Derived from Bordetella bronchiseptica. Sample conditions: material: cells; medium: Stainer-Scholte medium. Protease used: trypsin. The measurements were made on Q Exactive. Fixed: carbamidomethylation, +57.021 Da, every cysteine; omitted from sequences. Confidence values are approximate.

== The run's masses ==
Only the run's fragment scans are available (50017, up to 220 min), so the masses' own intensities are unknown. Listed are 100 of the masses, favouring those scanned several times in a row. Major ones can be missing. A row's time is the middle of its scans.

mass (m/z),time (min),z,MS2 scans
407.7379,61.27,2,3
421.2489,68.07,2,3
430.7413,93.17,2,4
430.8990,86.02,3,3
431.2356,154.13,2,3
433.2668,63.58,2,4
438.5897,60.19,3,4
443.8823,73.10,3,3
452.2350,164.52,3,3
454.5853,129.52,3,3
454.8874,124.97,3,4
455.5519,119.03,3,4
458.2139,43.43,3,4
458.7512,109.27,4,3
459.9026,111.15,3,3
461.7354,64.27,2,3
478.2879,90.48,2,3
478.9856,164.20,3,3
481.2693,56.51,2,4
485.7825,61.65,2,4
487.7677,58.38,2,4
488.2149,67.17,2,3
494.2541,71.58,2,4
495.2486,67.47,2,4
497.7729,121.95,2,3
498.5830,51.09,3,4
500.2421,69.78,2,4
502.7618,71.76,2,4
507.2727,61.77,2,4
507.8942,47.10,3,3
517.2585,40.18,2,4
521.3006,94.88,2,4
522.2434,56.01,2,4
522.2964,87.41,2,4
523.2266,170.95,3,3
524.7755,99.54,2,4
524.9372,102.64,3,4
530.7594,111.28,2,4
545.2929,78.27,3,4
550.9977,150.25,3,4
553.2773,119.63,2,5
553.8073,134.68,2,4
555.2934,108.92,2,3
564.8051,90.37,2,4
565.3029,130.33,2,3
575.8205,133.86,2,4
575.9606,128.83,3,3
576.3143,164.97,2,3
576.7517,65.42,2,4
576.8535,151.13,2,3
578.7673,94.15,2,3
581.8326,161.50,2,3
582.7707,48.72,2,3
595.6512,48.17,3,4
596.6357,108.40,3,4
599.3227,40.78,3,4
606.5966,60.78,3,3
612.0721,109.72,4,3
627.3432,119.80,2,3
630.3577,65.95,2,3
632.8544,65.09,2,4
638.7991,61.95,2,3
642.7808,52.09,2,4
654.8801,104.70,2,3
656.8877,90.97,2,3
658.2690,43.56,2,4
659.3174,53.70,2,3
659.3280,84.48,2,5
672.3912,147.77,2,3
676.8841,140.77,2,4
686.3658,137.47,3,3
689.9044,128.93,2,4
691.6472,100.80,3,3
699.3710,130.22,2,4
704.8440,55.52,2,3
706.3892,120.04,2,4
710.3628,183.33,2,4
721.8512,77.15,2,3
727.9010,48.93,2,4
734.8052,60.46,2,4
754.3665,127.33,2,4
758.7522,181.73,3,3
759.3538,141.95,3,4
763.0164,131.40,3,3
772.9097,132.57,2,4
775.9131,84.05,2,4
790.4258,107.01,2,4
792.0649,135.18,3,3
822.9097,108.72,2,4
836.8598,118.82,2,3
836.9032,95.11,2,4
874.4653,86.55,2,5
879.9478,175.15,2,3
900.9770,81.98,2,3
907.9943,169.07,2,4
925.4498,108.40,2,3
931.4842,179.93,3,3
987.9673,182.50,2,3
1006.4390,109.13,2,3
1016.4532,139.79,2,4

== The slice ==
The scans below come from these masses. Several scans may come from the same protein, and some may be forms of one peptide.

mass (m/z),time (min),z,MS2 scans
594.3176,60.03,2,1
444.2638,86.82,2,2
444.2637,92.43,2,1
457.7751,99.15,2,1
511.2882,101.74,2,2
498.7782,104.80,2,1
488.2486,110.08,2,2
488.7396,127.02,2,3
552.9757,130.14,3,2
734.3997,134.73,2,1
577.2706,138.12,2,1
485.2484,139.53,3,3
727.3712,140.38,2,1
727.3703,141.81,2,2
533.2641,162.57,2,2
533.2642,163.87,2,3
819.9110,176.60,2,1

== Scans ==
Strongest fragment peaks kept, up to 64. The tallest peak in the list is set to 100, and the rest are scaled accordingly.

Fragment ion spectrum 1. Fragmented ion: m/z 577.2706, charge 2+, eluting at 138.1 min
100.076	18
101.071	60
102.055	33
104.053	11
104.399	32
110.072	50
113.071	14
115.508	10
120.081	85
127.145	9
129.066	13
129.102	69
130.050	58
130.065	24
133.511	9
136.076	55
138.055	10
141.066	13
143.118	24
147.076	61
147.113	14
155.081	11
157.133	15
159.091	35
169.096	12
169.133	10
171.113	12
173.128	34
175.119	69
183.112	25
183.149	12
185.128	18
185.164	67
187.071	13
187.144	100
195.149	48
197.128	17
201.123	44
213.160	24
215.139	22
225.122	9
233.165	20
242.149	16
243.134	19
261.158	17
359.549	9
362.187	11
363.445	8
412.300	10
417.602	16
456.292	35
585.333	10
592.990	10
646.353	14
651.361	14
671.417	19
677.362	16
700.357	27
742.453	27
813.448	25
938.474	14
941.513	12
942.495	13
Sequence: unknown

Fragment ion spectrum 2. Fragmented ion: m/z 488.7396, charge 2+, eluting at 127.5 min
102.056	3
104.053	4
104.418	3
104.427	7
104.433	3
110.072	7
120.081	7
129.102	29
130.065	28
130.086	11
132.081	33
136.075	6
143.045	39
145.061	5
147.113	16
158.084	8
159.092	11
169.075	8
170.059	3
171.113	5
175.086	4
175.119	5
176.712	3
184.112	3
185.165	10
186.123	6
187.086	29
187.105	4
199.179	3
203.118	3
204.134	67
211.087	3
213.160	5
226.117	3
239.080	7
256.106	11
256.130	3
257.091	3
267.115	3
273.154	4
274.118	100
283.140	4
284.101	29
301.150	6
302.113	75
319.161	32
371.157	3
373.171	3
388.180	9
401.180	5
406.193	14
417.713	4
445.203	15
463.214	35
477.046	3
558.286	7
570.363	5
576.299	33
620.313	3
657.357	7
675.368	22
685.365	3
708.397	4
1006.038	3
Sequence: DWVLGSN[Deamidated]GK - 99%
Protein: Malate dehydrogenase (mdh, Q7WD94)
Fragment matches: 147.11 is y1+ +K | 204.13 is y2+ +G | 319.16 is y3+ +N[Deamidated] | 406.19 is y4+ +S | 463.21 is y5+ +G | 576.30 is y6+ +L | 675.37 is y7+ +V | 302.11 is b2+ +DW | 401.18 is b3+ +V | 129.10 is y1-H2O+ | 130.09 is y1-NH3+ | 186.12 is y2-H2O+ | 187.11 is y2-NH3+ | 301.15 is y3-H2O+ | 388.18 is y4-H2O+ | 445.20 is y5-H2O+ | 558.29 is y6-H2O+ | 657.36 is y7-H2O+ | 284.10 is b2-H2O+ | 274.12 is a2+ | 145.06 is internal GS | 171.11 is internal LG | 185.17 is internal VL-CO | 213.16 is internal VL | 373.17 is internal LGSN[Deamidated] | 159.09 is immonium W

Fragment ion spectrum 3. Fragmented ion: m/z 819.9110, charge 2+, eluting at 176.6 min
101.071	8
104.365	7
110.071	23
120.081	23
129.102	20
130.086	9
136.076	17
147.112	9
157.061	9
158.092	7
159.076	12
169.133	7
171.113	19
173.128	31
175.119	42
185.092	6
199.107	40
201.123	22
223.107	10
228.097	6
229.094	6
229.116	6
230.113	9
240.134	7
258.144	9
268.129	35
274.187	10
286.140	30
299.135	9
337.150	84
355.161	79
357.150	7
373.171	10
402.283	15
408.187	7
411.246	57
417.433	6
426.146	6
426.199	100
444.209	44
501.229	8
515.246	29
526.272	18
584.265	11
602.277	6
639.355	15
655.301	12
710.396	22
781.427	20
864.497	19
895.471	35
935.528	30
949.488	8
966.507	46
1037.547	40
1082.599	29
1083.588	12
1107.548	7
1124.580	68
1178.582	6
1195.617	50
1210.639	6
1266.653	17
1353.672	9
Sequence: [Formyl]-GLSSAASAANAAIDHVR - 90%
Protein: Malate dehydrogenase (mdh, Q7WD94)
Fragment matches: 175.12 is y1+ +R | 274.19 is y2+ +V | 411.25 is y3+ +H | 526.27 is y4+ +D | 639.36 is y5+ +I | 710.40 is y6+ +A | 781.43 is y7+ +A | 895.47 is y8+ +N | 966.51 is y9+ +A | 1037.55 is y10+ +A | 1124.58 is y11+ +S | 1195.62 is y12+ +A | 1266.65 is y13+ +A | 199.11 is b2+ +[Formyl]-GL | 286.14 is b3+ +S | 373.17 is b4+ +S | 444.21 is b5+ +A | 515.25 is b6+ +A | 602.28 is b7+ +S | 158.09 is y1-NH3+ | 949.49 is y9-NH3+ | 1107.55 is y11-NH3+ | 1178.58 is y12-NH3+ | 268.13 is b3-H2O+ | 355.16 is b4-H2O+ | 426.20 is b5-H2O+ | 584.27 is b7-H2O+ | 655.30 is b8-H2O+ | 171.11 is a2+ | 258.14 is a3+ | 159.08 is internal SA | 173.13 is internal LS-CO | 201.12 is internal LS | 229.12 is internal ID | 230.11 is internal SAA | 110.07 is immonium H

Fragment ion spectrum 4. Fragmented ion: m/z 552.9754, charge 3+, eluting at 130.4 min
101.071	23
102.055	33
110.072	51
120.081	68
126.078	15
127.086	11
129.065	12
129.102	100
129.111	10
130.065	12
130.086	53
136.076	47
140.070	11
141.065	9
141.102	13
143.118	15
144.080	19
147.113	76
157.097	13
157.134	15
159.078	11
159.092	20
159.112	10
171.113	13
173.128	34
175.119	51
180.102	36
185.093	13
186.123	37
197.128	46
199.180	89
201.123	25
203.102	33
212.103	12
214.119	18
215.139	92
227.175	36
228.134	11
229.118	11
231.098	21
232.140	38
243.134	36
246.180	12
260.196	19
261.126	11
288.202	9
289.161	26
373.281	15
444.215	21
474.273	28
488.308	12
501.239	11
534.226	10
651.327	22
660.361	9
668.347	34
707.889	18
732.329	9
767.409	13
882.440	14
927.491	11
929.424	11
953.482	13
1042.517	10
Sequence: ELLEERDGVKDLLK - 85%
Protein: Malate dehydrogenase (mdh, Q7WD94)
Fragment matches: 147.11 is y1+ +K | 260.20 is y2+ +L | 373.28 is y3+ +L | 488.31 is y4+ +D | 243.13 is b2+ +EL | 129.10 is y1-H2O+ | 130.09 is y1-NH3+ | 102.06 is a1+ | 215.14 is a2+

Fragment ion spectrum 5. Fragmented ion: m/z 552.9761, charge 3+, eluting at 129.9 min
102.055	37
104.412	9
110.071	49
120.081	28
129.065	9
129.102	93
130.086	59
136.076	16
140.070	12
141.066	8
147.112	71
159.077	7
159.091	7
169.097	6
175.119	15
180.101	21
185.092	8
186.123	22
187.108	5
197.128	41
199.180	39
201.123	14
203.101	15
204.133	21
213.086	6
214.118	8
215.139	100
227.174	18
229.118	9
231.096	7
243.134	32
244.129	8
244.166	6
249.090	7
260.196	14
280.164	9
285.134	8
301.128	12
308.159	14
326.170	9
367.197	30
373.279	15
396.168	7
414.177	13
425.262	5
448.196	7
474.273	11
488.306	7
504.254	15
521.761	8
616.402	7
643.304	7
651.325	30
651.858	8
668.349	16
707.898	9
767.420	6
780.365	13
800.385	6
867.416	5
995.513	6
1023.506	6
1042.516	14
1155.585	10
Same precursor as scan 4. Shared peaks include scan 4's b2+, y1+, y2+, y3+ and y4+.
Sequence: ELLEERDGVKDLLK - 90%
Protein: Malate dehydrogenase (mdh, Q7WD94)
Fragment matches: 147.11 is y1+ +K | 260.20 is y2+ +L | 373.28 is y3+ +L | 488.31 is y4+ +D | 616.40 is y5+ +K | 707.90 is y12++ | 243.13 is b2+ +EL | 129.10 is y1-H2O+ | 130.09 is y1-NH3+ | 867.42 is b7-H2O+ | 1023.51 is b9-H2O+ | 102.06 is a1+ | 215.14 is a2+

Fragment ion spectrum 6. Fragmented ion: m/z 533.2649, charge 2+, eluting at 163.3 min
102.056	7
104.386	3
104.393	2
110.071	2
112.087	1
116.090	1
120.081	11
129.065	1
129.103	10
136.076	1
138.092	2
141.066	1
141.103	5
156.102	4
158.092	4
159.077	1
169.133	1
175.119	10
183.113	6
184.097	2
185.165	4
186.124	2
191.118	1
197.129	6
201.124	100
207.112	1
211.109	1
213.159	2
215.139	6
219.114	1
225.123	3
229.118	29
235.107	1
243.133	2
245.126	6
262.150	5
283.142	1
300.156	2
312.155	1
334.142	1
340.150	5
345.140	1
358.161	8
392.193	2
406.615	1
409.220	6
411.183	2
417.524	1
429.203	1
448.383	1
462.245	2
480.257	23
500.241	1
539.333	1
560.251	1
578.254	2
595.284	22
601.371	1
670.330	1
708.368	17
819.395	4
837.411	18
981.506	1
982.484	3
Sequence: DLEIDAFSR - 99%
Protein: Malate dehydrogenase (mdh, Q7WD94)
Fragment matches: 175.12 is y1+ +R | 262.15 is y2+ +S | 409.22 is y3+ +F | 480.26 is y4+ +A | 595.28 is y5+ +D | 708.37 is y6+ +I | 837.41 is y7+ +E | 229.12 is b2+ +DL | 358.16 is b3+ +E | 158.09 is y1-NH3+ | 245.13 is y2-NH3+ | 392.19 is y3-NH3+ | 462.25 is y4-H2O+ | 578.25 is y5-NH3+ | 819.40 is y7-H2O+ | 211.11 is b2-H2O+ | 340.15 is b3-H2O+ | 201.12 is a2+ | 191.12 is internal AF-CO | 207.11 is internal FS-CO | 215.14 is internal LE-CO | 219.11 is internal AF | 225.12 is internal LE-H2O | 235.11 is internal FS | 243.13 is internal LE | 300.16 is internal IDA | 334.14 is internal DAF | 102.06 is immonium E | 112.09 is immonium R-NH3 | 120.08 is immonium F

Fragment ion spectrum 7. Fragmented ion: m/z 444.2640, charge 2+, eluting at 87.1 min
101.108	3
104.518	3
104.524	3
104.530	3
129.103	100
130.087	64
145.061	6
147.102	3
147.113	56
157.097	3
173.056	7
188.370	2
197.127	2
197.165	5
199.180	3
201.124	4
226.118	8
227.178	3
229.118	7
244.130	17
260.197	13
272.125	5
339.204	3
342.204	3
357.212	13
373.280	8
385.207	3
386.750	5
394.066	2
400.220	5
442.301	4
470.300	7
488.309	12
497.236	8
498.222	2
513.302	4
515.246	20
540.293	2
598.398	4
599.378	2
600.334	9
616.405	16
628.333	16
Against scan 4, this peptide measures about 769.39 Da lighter. The peaks in common include that scan's y1+, y2+, y3+ and y4+.
Sequence: DGVKDLLK - 99%
Protein: Malate dehydrogenase (mdh, Q7WD94)
Fragment matches: 147.11 is y1+ +K | 260.20 is y2+ +L | 373.28 is y3+ +L | 488.31 is y4+ +D | 616.41 is y5+ +K | 386.75 is y7++ +GV | 173.06 is b2+ +DG | 272.13 is b3+ +V | 400.22 is b4+ +K | 515.25 is b5+ +D | 628.33 is b6+ +L | 129.10 is y1-H2O+ | 130.09 is y1-NH3+ | 470.30 is y4-H2O+ | 598.40 is y5-H2O+ | 599.38 is y5-NH3+ | 497.24 is b5-H2O+ | 498.22 is b5-NH3+ | 145.06 is a2+ | 244.13 is a3+ | 600.33 is a6+ | 157.10 is internal GV | 199.18 is internal LL-CO | 201.12 is internal DL-CO | 227.18 is internal LL | 229.12 is internal DL | 342.20 is internal DLL | 357.21 is internal KDL | 101.11 is immonium K

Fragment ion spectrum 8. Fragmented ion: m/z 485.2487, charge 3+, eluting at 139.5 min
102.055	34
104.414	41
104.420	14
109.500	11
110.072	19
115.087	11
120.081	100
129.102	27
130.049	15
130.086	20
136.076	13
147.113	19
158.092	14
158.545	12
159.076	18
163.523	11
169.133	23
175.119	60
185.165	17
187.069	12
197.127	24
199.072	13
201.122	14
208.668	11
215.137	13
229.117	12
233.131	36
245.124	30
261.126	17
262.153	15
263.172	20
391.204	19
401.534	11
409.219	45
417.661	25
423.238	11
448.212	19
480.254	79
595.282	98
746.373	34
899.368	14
Compared with scan 6, the neutral mass is about 388.21 Da heavier. Recurring here: scan 6's y1+, y2+, y3+, y4+ and y5+. Shifted by that mass: that scan's b3+ to 746.37 (b6+ here).
Sequence: M[Oxidation]IKDLEIDAFSR - 99%
Protein: Malate dehydrogenase (mdh, Q7WD94)
Fragment matches: 175.12 is y1+ +R | 262.15 is y2+ +S | 409.22 is y3+ +F | 480.25 is y4+ +A | 595.28 is y5+ +D | 261.13 is b2+ +M[Oxidation]I | 746.37 is b6+ | 158.09 is y1-NH3+ | 245.12 is y2-NH3+ | 391.20 is y3-H2O+ | 197.13 is b2-CH4SO+ | 233.13 is a2+ | 159.08 is internal DA-CO | 187.07 is internal DA | 201.12 is internal DL-CO | 229.12 is internal DL | 102.06 is immonium E | 120.08 is immonium F

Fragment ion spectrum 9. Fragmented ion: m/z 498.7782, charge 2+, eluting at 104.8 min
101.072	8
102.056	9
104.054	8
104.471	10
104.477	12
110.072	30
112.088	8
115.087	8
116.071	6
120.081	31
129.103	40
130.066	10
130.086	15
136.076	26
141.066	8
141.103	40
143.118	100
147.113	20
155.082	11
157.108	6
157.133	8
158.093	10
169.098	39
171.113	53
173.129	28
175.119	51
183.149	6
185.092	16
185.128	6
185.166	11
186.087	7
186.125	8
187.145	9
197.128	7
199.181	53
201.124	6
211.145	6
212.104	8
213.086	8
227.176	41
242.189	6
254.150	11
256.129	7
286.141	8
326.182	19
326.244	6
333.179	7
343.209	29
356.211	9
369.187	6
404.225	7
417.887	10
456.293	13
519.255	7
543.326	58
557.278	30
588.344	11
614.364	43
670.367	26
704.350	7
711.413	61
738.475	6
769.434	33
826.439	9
Sequence: GLDPASLPAR - 99%
Protein: N-acetyltransferase YedL (L490_3138, A0ABR4R918)
Fragment matches: 175.12 is y1+ +R | 343.21 is y3+ +PA | 456.29 is y4+ +L | 543.33 is y5+ +S | 614.36 is y6+ +A | 711.41 is y7+ +P | 356.21 is y7++ | 826.44 is y8+ +D | 171.11 is b2+ +GL | 286.14 is b3+ +D | 157.11 is y1-H2O+ | 158.09 is y1-NH3+ | 326.18 is y3-NH3+ | 143.12 is a2+ | 256.13 is internal PAS | 112.09 is immonium R-NH3
Likely also present: IIVLGGGPNR [z=2] - 227.18 is b2+ | 326.24 is b3+ | 557.28 is y6+ | 670.37 is y7+ | 769.43 is y8+

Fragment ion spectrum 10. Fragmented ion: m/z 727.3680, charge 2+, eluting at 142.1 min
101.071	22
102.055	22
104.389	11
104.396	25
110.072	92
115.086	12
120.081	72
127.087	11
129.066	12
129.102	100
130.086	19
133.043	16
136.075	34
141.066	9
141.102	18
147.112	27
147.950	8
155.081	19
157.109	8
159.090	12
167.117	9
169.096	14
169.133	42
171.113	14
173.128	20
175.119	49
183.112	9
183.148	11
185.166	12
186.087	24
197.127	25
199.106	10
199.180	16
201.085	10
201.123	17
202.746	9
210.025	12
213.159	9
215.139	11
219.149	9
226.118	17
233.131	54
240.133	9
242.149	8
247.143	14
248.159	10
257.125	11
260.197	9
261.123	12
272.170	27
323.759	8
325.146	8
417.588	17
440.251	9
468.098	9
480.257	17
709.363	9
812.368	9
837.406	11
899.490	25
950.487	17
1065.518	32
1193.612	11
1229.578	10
Same neutral mass as scan 8, in a different charge state, but 3 min later. Shared peaks include scan 8's b2+, y1+ and y4+.
Sequence: M[Oxidation]IKDLEIDAFSR - 99%
Protein: Malate dehydrogenase (mdh, Q7WD94)
Fragment matches: 175.12 is y1+ +R | 480.26 is y4+ +AFS | 837.41 is y7+ +EID | 950.49 is y8+ +L | 1065.52 is y9+ +D | 1193.61 is y10+ +K | 261.12 is b2+ +M[Oxidation]I | 157.11 is y1-H2O+ | 197.13 is b2-CH4SO+ | 440.25 is b4-CH4SO+ | 233.13 is a2+ | 102.06 is immonium E | 120.08 is immonium F

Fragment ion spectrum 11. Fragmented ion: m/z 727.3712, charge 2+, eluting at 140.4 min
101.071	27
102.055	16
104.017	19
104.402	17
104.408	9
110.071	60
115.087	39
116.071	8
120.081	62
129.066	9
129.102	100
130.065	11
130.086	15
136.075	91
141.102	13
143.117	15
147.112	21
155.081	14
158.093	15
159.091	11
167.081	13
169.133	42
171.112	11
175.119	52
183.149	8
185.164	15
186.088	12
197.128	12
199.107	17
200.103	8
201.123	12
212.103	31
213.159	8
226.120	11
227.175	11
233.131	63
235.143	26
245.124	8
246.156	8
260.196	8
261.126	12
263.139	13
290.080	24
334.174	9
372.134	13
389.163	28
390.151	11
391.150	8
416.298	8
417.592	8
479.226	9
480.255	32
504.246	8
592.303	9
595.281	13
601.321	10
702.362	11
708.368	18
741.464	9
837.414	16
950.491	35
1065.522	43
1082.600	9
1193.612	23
The same neutral mass as scan 8, at another charge. Recurring here: scan 8's b2+, y1+, y4+ and y5+.
Sequence: M[Oxidation]IKDLEIDAFSR - 99%
Protein: Malate dehydrogenase (mdh, Q7WD94)
Fragment matches: 175.12 is y1+ +R | 480.26 is y4+ +AFS | 595.28 is y5+ +D | 708.37 is y6+ +I | 837.41 is y7+ +E | 950.49 is y8+ +L | 1065.52 is y9+ +D | 1193.61 is y10+ +K | 261.13 is b2+ +M[Oxidation]I | 504.25 is b4+ +KD | 158.09 is y1-NH3+ | 245.12 is y2-NH3+ | 197.13 is b2-CH4SO+ | 479.23 is b8-NH3++ | 233.13 is a2+ | 102.06 is immonium E | 120.08 is immonium F

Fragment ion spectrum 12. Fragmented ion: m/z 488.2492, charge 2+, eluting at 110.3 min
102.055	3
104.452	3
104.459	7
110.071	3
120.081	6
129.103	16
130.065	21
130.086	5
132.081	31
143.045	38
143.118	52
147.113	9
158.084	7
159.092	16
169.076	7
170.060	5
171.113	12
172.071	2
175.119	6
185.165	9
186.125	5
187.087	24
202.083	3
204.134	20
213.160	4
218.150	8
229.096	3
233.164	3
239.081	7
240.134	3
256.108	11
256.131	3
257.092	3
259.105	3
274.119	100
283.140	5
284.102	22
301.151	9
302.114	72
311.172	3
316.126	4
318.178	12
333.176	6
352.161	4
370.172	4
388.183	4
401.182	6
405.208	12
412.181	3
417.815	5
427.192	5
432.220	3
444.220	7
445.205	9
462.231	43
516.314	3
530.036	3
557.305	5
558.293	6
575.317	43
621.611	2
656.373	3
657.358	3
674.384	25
Compared with scan 2, the neutral mass is about 0.98 Da lighter. Recurring here: scan 2's b2+, b3+, y1+ and y2+. Shifted by that mass: scan 2's y3+ to 318.18, y4+ to 405.21, y5+ to 462.23, y6+ to 575.32, y7+ to 674.38.
Sequence: DWVLGSNGK - 99%
Protein: Malate dehydrogenase (mdh, Q7WD94)
Fragment matches: 147.11 is y1+ +K | 204.13 is y2+ +G | 318.18 is y3+ +N | 405.21 is y4+ +S | 462.23 is y5+ +G | 575.32 is y6+ +L | 674.38 is y7+ +V | 302.11 is b2+ +DW | 401.18 is b3+ +V | 129.10 is y1-H2O+ | 130.09 is y1-NH3+ | 186.13 is y2-H2O+ | 301.15 is y3-NH3+ | 388.18 is y4-NH3+ | 444.22 is y5-H2O+ | 445.21 is y5-NH3+ | 557.31 is y6-H2O+ | 558.29 is y6-NH3+ | 656.37 is y7-H2O+ | 657.36 is y7-NH3+ | 284.10 is b2-H2O+ | 274.12 is a2+ | 143.12 is internal LG-CO | 171.11 is internal LG | 172.07 is internal NG | 185.17 is internal VL-CO | 202.08 is internal SN | 213.16 is internal VL | 259.11 is internal GSN | 316.13 is internal GSNG | 159.09 is immonium W

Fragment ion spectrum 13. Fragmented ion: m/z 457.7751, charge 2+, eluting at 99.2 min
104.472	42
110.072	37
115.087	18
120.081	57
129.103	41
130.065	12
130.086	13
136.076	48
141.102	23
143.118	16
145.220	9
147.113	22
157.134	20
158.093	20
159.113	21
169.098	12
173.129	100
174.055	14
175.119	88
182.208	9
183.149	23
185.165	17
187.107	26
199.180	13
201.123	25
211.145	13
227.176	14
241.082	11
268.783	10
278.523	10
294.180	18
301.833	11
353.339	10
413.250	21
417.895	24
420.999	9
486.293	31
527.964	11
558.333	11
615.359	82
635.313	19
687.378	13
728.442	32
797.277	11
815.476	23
Sequence: VSLGAVNVR - 99%
Protein: Patatin phospholipase (L490_3198, A0ABR4R8T9)
Fragment matches: 175.12 is y1+ +R | 558.33 is y5+ | 615.36 is y6+ +G | 728.44 is y7+ +L | 815.48 is y8+ +S | 187.11 is b2+ +VS | 158.09 is y1-NH3+ | 169.10 is b2-H2O+ | 159.11 is a2+

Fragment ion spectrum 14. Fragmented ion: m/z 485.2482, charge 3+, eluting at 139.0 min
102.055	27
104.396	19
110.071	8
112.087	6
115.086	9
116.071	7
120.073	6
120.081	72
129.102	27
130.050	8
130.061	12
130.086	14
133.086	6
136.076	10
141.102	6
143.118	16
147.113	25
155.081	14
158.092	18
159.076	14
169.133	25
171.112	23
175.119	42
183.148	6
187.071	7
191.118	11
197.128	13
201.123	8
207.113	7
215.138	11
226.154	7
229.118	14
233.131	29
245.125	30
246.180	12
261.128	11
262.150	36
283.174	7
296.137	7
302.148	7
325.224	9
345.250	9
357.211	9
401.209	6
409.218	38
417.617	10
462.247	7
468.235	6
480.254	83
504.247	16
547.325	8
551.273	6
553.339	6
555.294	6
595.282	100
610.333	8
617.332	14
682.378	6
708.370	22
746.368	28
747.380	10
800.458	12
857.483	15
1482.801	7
Same neutral mass as scan 10, in a different charge state, but 3 min earlier. Recurring here: scan 10's b2+, y1+ and y4+.
Sequence: M[Oxidation]IKDLEIDAFSR - 99%
Protein: Malate dehydrogenase (mdh, Q7WD94)
Fragment matches: 175.12 is y1+ +R | 262.15 is y2+ +S | 409.22 is y3+ +F | 480.25 is y4+ +A | 595.28 is y5+ +D | 708.37 is y6+ +I | 261.13 is b2+ +M[Oxidation]I | 504.25 is b4+ +KD | 617.33 is b5+ +L | 746.37 is b6+ +E | 158.09 is y1-NH3+ | 245.13 is y2-NH3+ | 462.25 is y4-H2O+ | 197.13 is b2-CH4SO+ | 325.22 is b3-CH4SO+ | 682.38 is b6-CH4SO+ | 233.13 is a2+ | 159.08 is internal DA-CO | 187.07 is internal DA | 201.12 is internal DL-CO | 229.12 is internal DL | 357.21 is internal IKD | 102.06 is immonium E | 112.09 is immonium R-NH3 | 120.08 is immonium F

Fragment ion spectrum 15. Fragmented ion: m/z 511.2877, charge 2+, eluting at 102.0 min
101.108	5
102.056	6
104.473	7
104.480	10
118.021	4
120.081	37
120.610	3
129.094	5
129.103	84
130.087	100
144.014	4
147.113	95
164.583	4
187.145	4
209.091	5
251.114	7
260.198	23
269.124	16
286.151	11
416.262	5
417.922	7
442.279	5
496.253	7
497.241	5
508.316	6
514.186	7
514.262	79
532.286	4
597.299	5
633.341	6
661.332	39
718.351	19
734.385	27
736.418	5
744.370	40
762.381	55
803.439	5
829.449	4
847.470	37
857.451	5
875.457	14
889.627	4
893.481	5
Sequence: ERLDFTLK - 99%
Protein: Malate dehydrogenase (mdh, Q7WD94)
Fragment matches: 147.11 is y1+ +K | 260.20 is y2+ +L | 508.32 is y4+ +FT | 736.42 is y6+ +LD | 286.15 is b2+ +ER | 514.26 is b4+ +LD | 661.33 is b5+ +F | 762.38 is b6+ +T | 875.46 is b7+ +L | 129.10 is y1-H2O+ | 130.09 is y1-NH3+ | 269.12 is b2-NH3+ | 496.25 is b4-H2O+ | 497.24 is b4-NH3+ | 744.37 is b6-H2O+ | 857.45 is b7-H2O+ | 102.06 is a1+ | 734.39 is a6+ | 847.47 is a7+ | 532.29 is internal RLDF | 101.11 is immonium K | 120.08 is immonium F

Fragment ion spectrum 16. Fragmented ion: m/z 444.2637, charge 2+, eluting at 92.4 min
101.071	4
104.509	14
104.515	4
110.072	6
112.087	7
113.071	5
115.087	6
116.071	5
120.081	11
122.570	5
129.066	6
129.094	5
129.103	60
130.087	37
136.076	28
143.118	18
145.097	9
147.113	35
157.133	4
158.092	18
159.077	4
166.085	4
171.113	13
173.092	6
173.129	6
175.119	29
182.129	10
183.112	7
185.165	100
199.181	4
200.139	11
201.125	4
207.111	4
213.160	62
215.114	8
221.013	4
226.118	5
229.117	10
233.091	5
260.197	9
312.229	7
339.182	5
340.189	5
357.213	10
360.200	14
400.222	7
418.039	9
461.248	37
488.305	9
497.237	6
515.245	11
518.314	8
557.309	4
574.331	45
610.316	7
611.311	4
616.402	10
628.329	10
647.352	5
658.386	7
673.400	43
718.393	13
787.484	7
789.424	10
Same precursor as scan 7, but 5 min later. Recurring here: that scan's b4+, b5+, b6+, y1+, y2+, y4+ and y5+.
Sequence: DGVKDLLK - 98%
Protein: Malate dehydrogenase (mdh, Q7WD94)
Fragment matches: 147.11 is y1+ +K | 260.20 is y2+ +L | 488.31 is y4+ +DL | 616.40 is y5+ +K | 400.22 is b4+ | 515.25 is b5+ +D | 628.33 is b6+ +L | 129.10 is y1-H2O+ | 130.09 is y1-NH3+ | 497.24 is b5-H2O+ | 610.32 is b6-H2O+
Likely also present: VLVLTGAGR [z=2] - 175.12 is y1+ | 213.16 is b2+ | 312.23 is b3+ | 360.20 is y4+ | 461.25 is y5+ | 574.33 is y6+ | 673.40 is y7+

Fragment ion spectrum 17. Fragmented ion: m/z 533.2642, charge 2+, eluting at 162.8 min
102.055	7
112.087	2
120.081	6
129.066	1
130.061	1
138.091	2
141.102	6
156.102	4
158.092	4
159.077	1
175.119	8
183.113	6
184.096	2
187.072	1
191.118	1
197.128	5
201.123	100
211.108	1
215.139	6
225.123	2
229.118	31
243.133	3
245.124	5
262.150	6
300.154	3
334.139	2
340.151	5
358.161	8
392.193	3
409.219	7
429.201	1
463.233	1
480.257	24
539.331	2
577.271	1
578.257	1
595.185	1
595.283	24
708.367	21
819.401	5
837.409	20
The same precursor as scan 6. Shared peaks include scan 6's b3+, y1+, y2+, y3+, y4+, y5+, y6+ and y7+.
Sequence: DLEIDAFSR - 99%
Protein: Malate dehydrogenase (mdh, Q7WD94)
Fragment matches: 175.12 is y1+ +R | 262.15 is y2+ +S | 409.22 is y3+ +F | 480.26 is y4+ +A | 595.28 is y5+ +D | 708.37 is y6+ +I | 837.41 is y7+ +E | 229.12 is b2+ +DL | 358.16 is b3+ +E | 158.09 is y1-NH3+ | 245.12 is y2-NH3+ | 392.19 is y3-NH3+ | 463.23 is y4-NH3+ | 577.27 is y5-H2O+ | 578.26 is y5-NH3+ | 819.40 is y7-H2O+ | 211.11 is b2-H2O+ | 340.15 is b3-H2O+ | 201.12 is a2+ | 159.08 is internal DA-CO | 187.07 is internal DA | 215.14 is internal LE-CO | 225.12 is internal LE-H2O | 243.13 is internal LE | 300.15 is internal IDA | 334.14 is internal DAF | 102.06 is immonium E | 112.09 is immonium R-NH3 | 120.08 is immonium F

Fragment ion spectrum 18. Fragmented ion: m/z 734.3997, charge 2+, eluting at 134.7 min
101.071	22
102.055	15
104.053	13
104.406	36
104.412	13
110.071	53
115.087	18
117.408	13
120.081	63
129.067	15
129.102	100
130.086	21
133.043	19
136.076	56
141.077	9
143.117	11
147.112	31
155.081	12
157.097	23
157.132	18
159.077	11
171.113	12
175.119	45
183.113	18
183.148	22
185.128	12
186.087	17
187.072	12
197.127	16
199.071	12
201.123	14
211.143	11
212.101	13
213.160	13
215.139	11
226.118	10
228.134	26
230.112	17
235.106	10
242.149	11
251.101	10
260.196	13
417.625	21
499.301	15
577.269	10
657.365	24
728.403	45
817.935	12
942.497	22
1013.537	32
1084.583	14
Sequence: GVLNAADVAGTPGVAR - 99%
Protein: Citrate lyase beta subunit (BB4078, A0A0H3LYL0)
Fragment matches: 175.12 is y1+ +R | 499.30 is y5+ | 657.37 is y7+ +GT | 728.40 is y8+ +A | 942.50 is y10+ +DV | 1013.54 is y11+ +A | 1084.58 is y12+ +A | 157.10 is b2+ +GV | 129.10 is a2+ | 212.10 is internal AGT-H2O | 228.13 is internal VAG | 230.11 is internal AGT

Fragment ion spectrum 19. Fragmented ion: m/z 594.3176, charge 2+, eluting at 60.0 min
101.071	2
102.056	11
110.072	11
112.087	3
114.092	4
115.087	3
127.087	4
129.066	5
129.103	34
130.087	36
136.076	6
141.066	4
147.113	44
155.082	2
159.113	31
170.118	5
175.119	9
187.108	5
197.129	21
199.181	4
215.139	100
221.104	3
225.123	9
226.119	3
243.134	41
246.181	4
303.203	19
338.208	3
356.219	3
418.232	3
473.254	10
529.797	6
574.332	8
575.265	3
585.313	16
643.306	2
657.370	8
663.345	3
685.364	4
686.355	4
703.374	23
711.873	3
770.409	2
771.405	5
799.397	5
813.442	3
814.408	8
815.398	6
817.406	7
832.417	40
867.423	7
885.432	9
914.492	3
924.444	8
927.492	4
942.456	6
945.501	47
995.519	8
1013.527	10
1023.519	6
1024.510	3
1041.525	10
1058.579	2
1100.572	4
Relative to scan 5, the neutral mass is about 469.29 Da lighter. The peaks in common include that scan's b2+ and y1+. Shifted by that mass, divided by the ion's charge: that scan's y12++ to 473.25 (y8++ here).
Sequence: ELLEERDGVK - 99%
Protein: Malate dehydrogenase (mdh, Q7WD94)
Fragment matches: 147.11 is y1+ +K | 246.18 is y2+ +V | 303.20 is y3+ +G | 418.23 is y4+ +D | 574.33 is y5+ +R | 703.37 is y6+ +E | 832.42 is y7+ +E | 945.50 is y8+ +L | 473.25 is y8++ | 1058.58 is y9+ +L | 529.80 is y9++ | 243.13 is b2+ +EL | 356.22 is b3+ +L | 770.41 is b6+ +EER | 885.43 is b7+ +D | 942.46 is b8+ +G | 1041.53 is b9+ +V | 129.10 is y1-H2O+ | 130.09 is y1-NH3+ | 685.36 is y6-H2O+ | 814.41 is y7-H2O+ | 815.40 is y7-NH3+ | 927.49 is y8-H2O+ | 225.12 is b2-H2O+ | 338.21 is b3-H2O+ | 867.42 is b7-H2O+ | 924.44 is b8-H2O+ | 1023.52 is b9-H2O+ | 102.06 is a1+ | 215.14 is a2+ | 1013.53 is a9+ | 585.31 is p-H2O++ | 112.09 is immonium R-NH3

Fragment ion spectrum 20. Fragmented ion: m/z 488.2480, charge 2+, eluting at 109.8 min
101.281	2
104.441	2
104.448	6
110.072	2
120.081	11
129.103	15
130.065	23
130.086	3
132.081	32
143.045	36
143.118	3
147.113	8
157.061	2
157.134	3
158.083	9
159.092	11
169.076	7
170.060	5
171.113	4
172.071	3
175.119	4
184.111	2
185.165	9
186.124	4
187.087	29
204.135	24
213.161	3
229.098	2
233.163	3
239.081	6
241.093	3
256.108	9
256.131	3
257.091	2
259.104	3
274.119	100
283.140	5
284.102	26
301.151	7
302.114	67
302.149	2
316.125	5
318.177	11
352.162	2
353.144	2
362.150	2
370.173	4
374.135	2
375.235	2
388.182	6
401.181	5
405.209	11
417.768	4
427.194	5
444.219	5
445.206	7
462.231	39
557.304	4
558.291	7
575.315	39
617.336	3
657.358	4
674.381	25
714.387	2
The same precursor as scan 12. The peaks in common include that scan's b3+, y1+, y2+, y3+, y4+, y5+, y6+ and y7+.
Sequence: DWVLGSNGK - 99%
Protein: Malate dehydrogenase (mdh, Q7WD94)
Fragment matches: 147.11 is y1+ +K | 204.14 is y2+ +G | 318.18 is y3+ +N | 405.21 is y4+ +S | 462.23 is y5+ +G | 575.32 is y6+ +L | 674.38 is y7+ +V | 302.11 is b2+ +DW | 401.18 is b3+ +V | 129.10 is y1-H2O+ | 130.09 is y1-NH3+ | 186.12 is y2-H2O+ | 301.15 is y3-NH3+ | 388.18 is y4-NH3+ | 444.22 is y5-H2O+ | 445.21 is y5-NH3+ | 557.30 is y6-H2O+ | 558.29 is y6-NH3+ | 657.36 is y7-NH3+ | 284.10 is b2-H2O+ | 274.12 is a2+ | 143.12 is internal LG-CO | 171.11 is internal LG | 172.07 is internal NG | 185.17 is internal VL-CO | 213.16 is internal VL | 241.09 is internal GSN-H2O | 259.10 is internal GSN | 316.13 is internal GSNG | 159.09 is immonium W

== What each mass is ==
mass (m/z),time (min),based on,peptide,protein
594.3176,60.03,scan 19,ELLEERDGVK,mdh
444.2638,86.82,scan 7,DGVKDLLK,mdh
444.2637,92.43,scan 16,DGVKDLLK,mdh
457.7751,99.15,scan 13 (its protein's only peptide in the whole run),VSLGAVNVR,Patatin phospholipase (A0ABR4R8T9) (rests on one peptide)
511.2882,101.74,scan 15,ERLDFTLK,mdh
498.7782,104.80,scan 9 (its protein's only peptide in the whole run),GLDPASLPAR,N-acetyltransferase YedL (A0ABR4R918) (rests on one peptide)
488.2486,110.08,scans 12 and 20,DWVLGSNGK,mdh
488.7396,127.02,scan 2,DWVLGSN[Deamidated]GK,mdh
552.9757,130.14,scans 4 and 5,ELLEERDGVKDLLK,mdh
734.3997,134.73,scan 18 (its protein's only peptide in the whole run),GVLNAADVAGTPGVAR,Citrate lyase beta subunit (A0A0H3LYL0) (rests on one peptide)
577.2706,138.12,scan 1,not assigned,-
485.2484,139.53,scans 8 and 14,M[Oxidation]IKDLEIDAFSR,mdh
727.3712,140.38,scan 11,M[Oxidation]IKDLEIDAFSR,mdh
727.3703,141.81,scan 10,M[Oxidation]IKDLEIDAFSR,mdh
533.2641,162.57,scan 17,DLEIDAFSR,mdh
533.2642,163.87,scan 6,DLEIDAFSR,mdh
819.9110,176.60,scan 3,[Formyl]-GLSSAASAANAAIDHVR,mdh

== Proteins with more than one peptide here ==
- Scans 2, 3, 4, 5, 6, 7, 8, 10, 11, 12, 14, 15, 16, 17, 19 and 20: 8 peptides of Malate dehydrogenase (mdh, Q7WD94). These scans cover residues 238-263 and 296-329 of its 329 residues.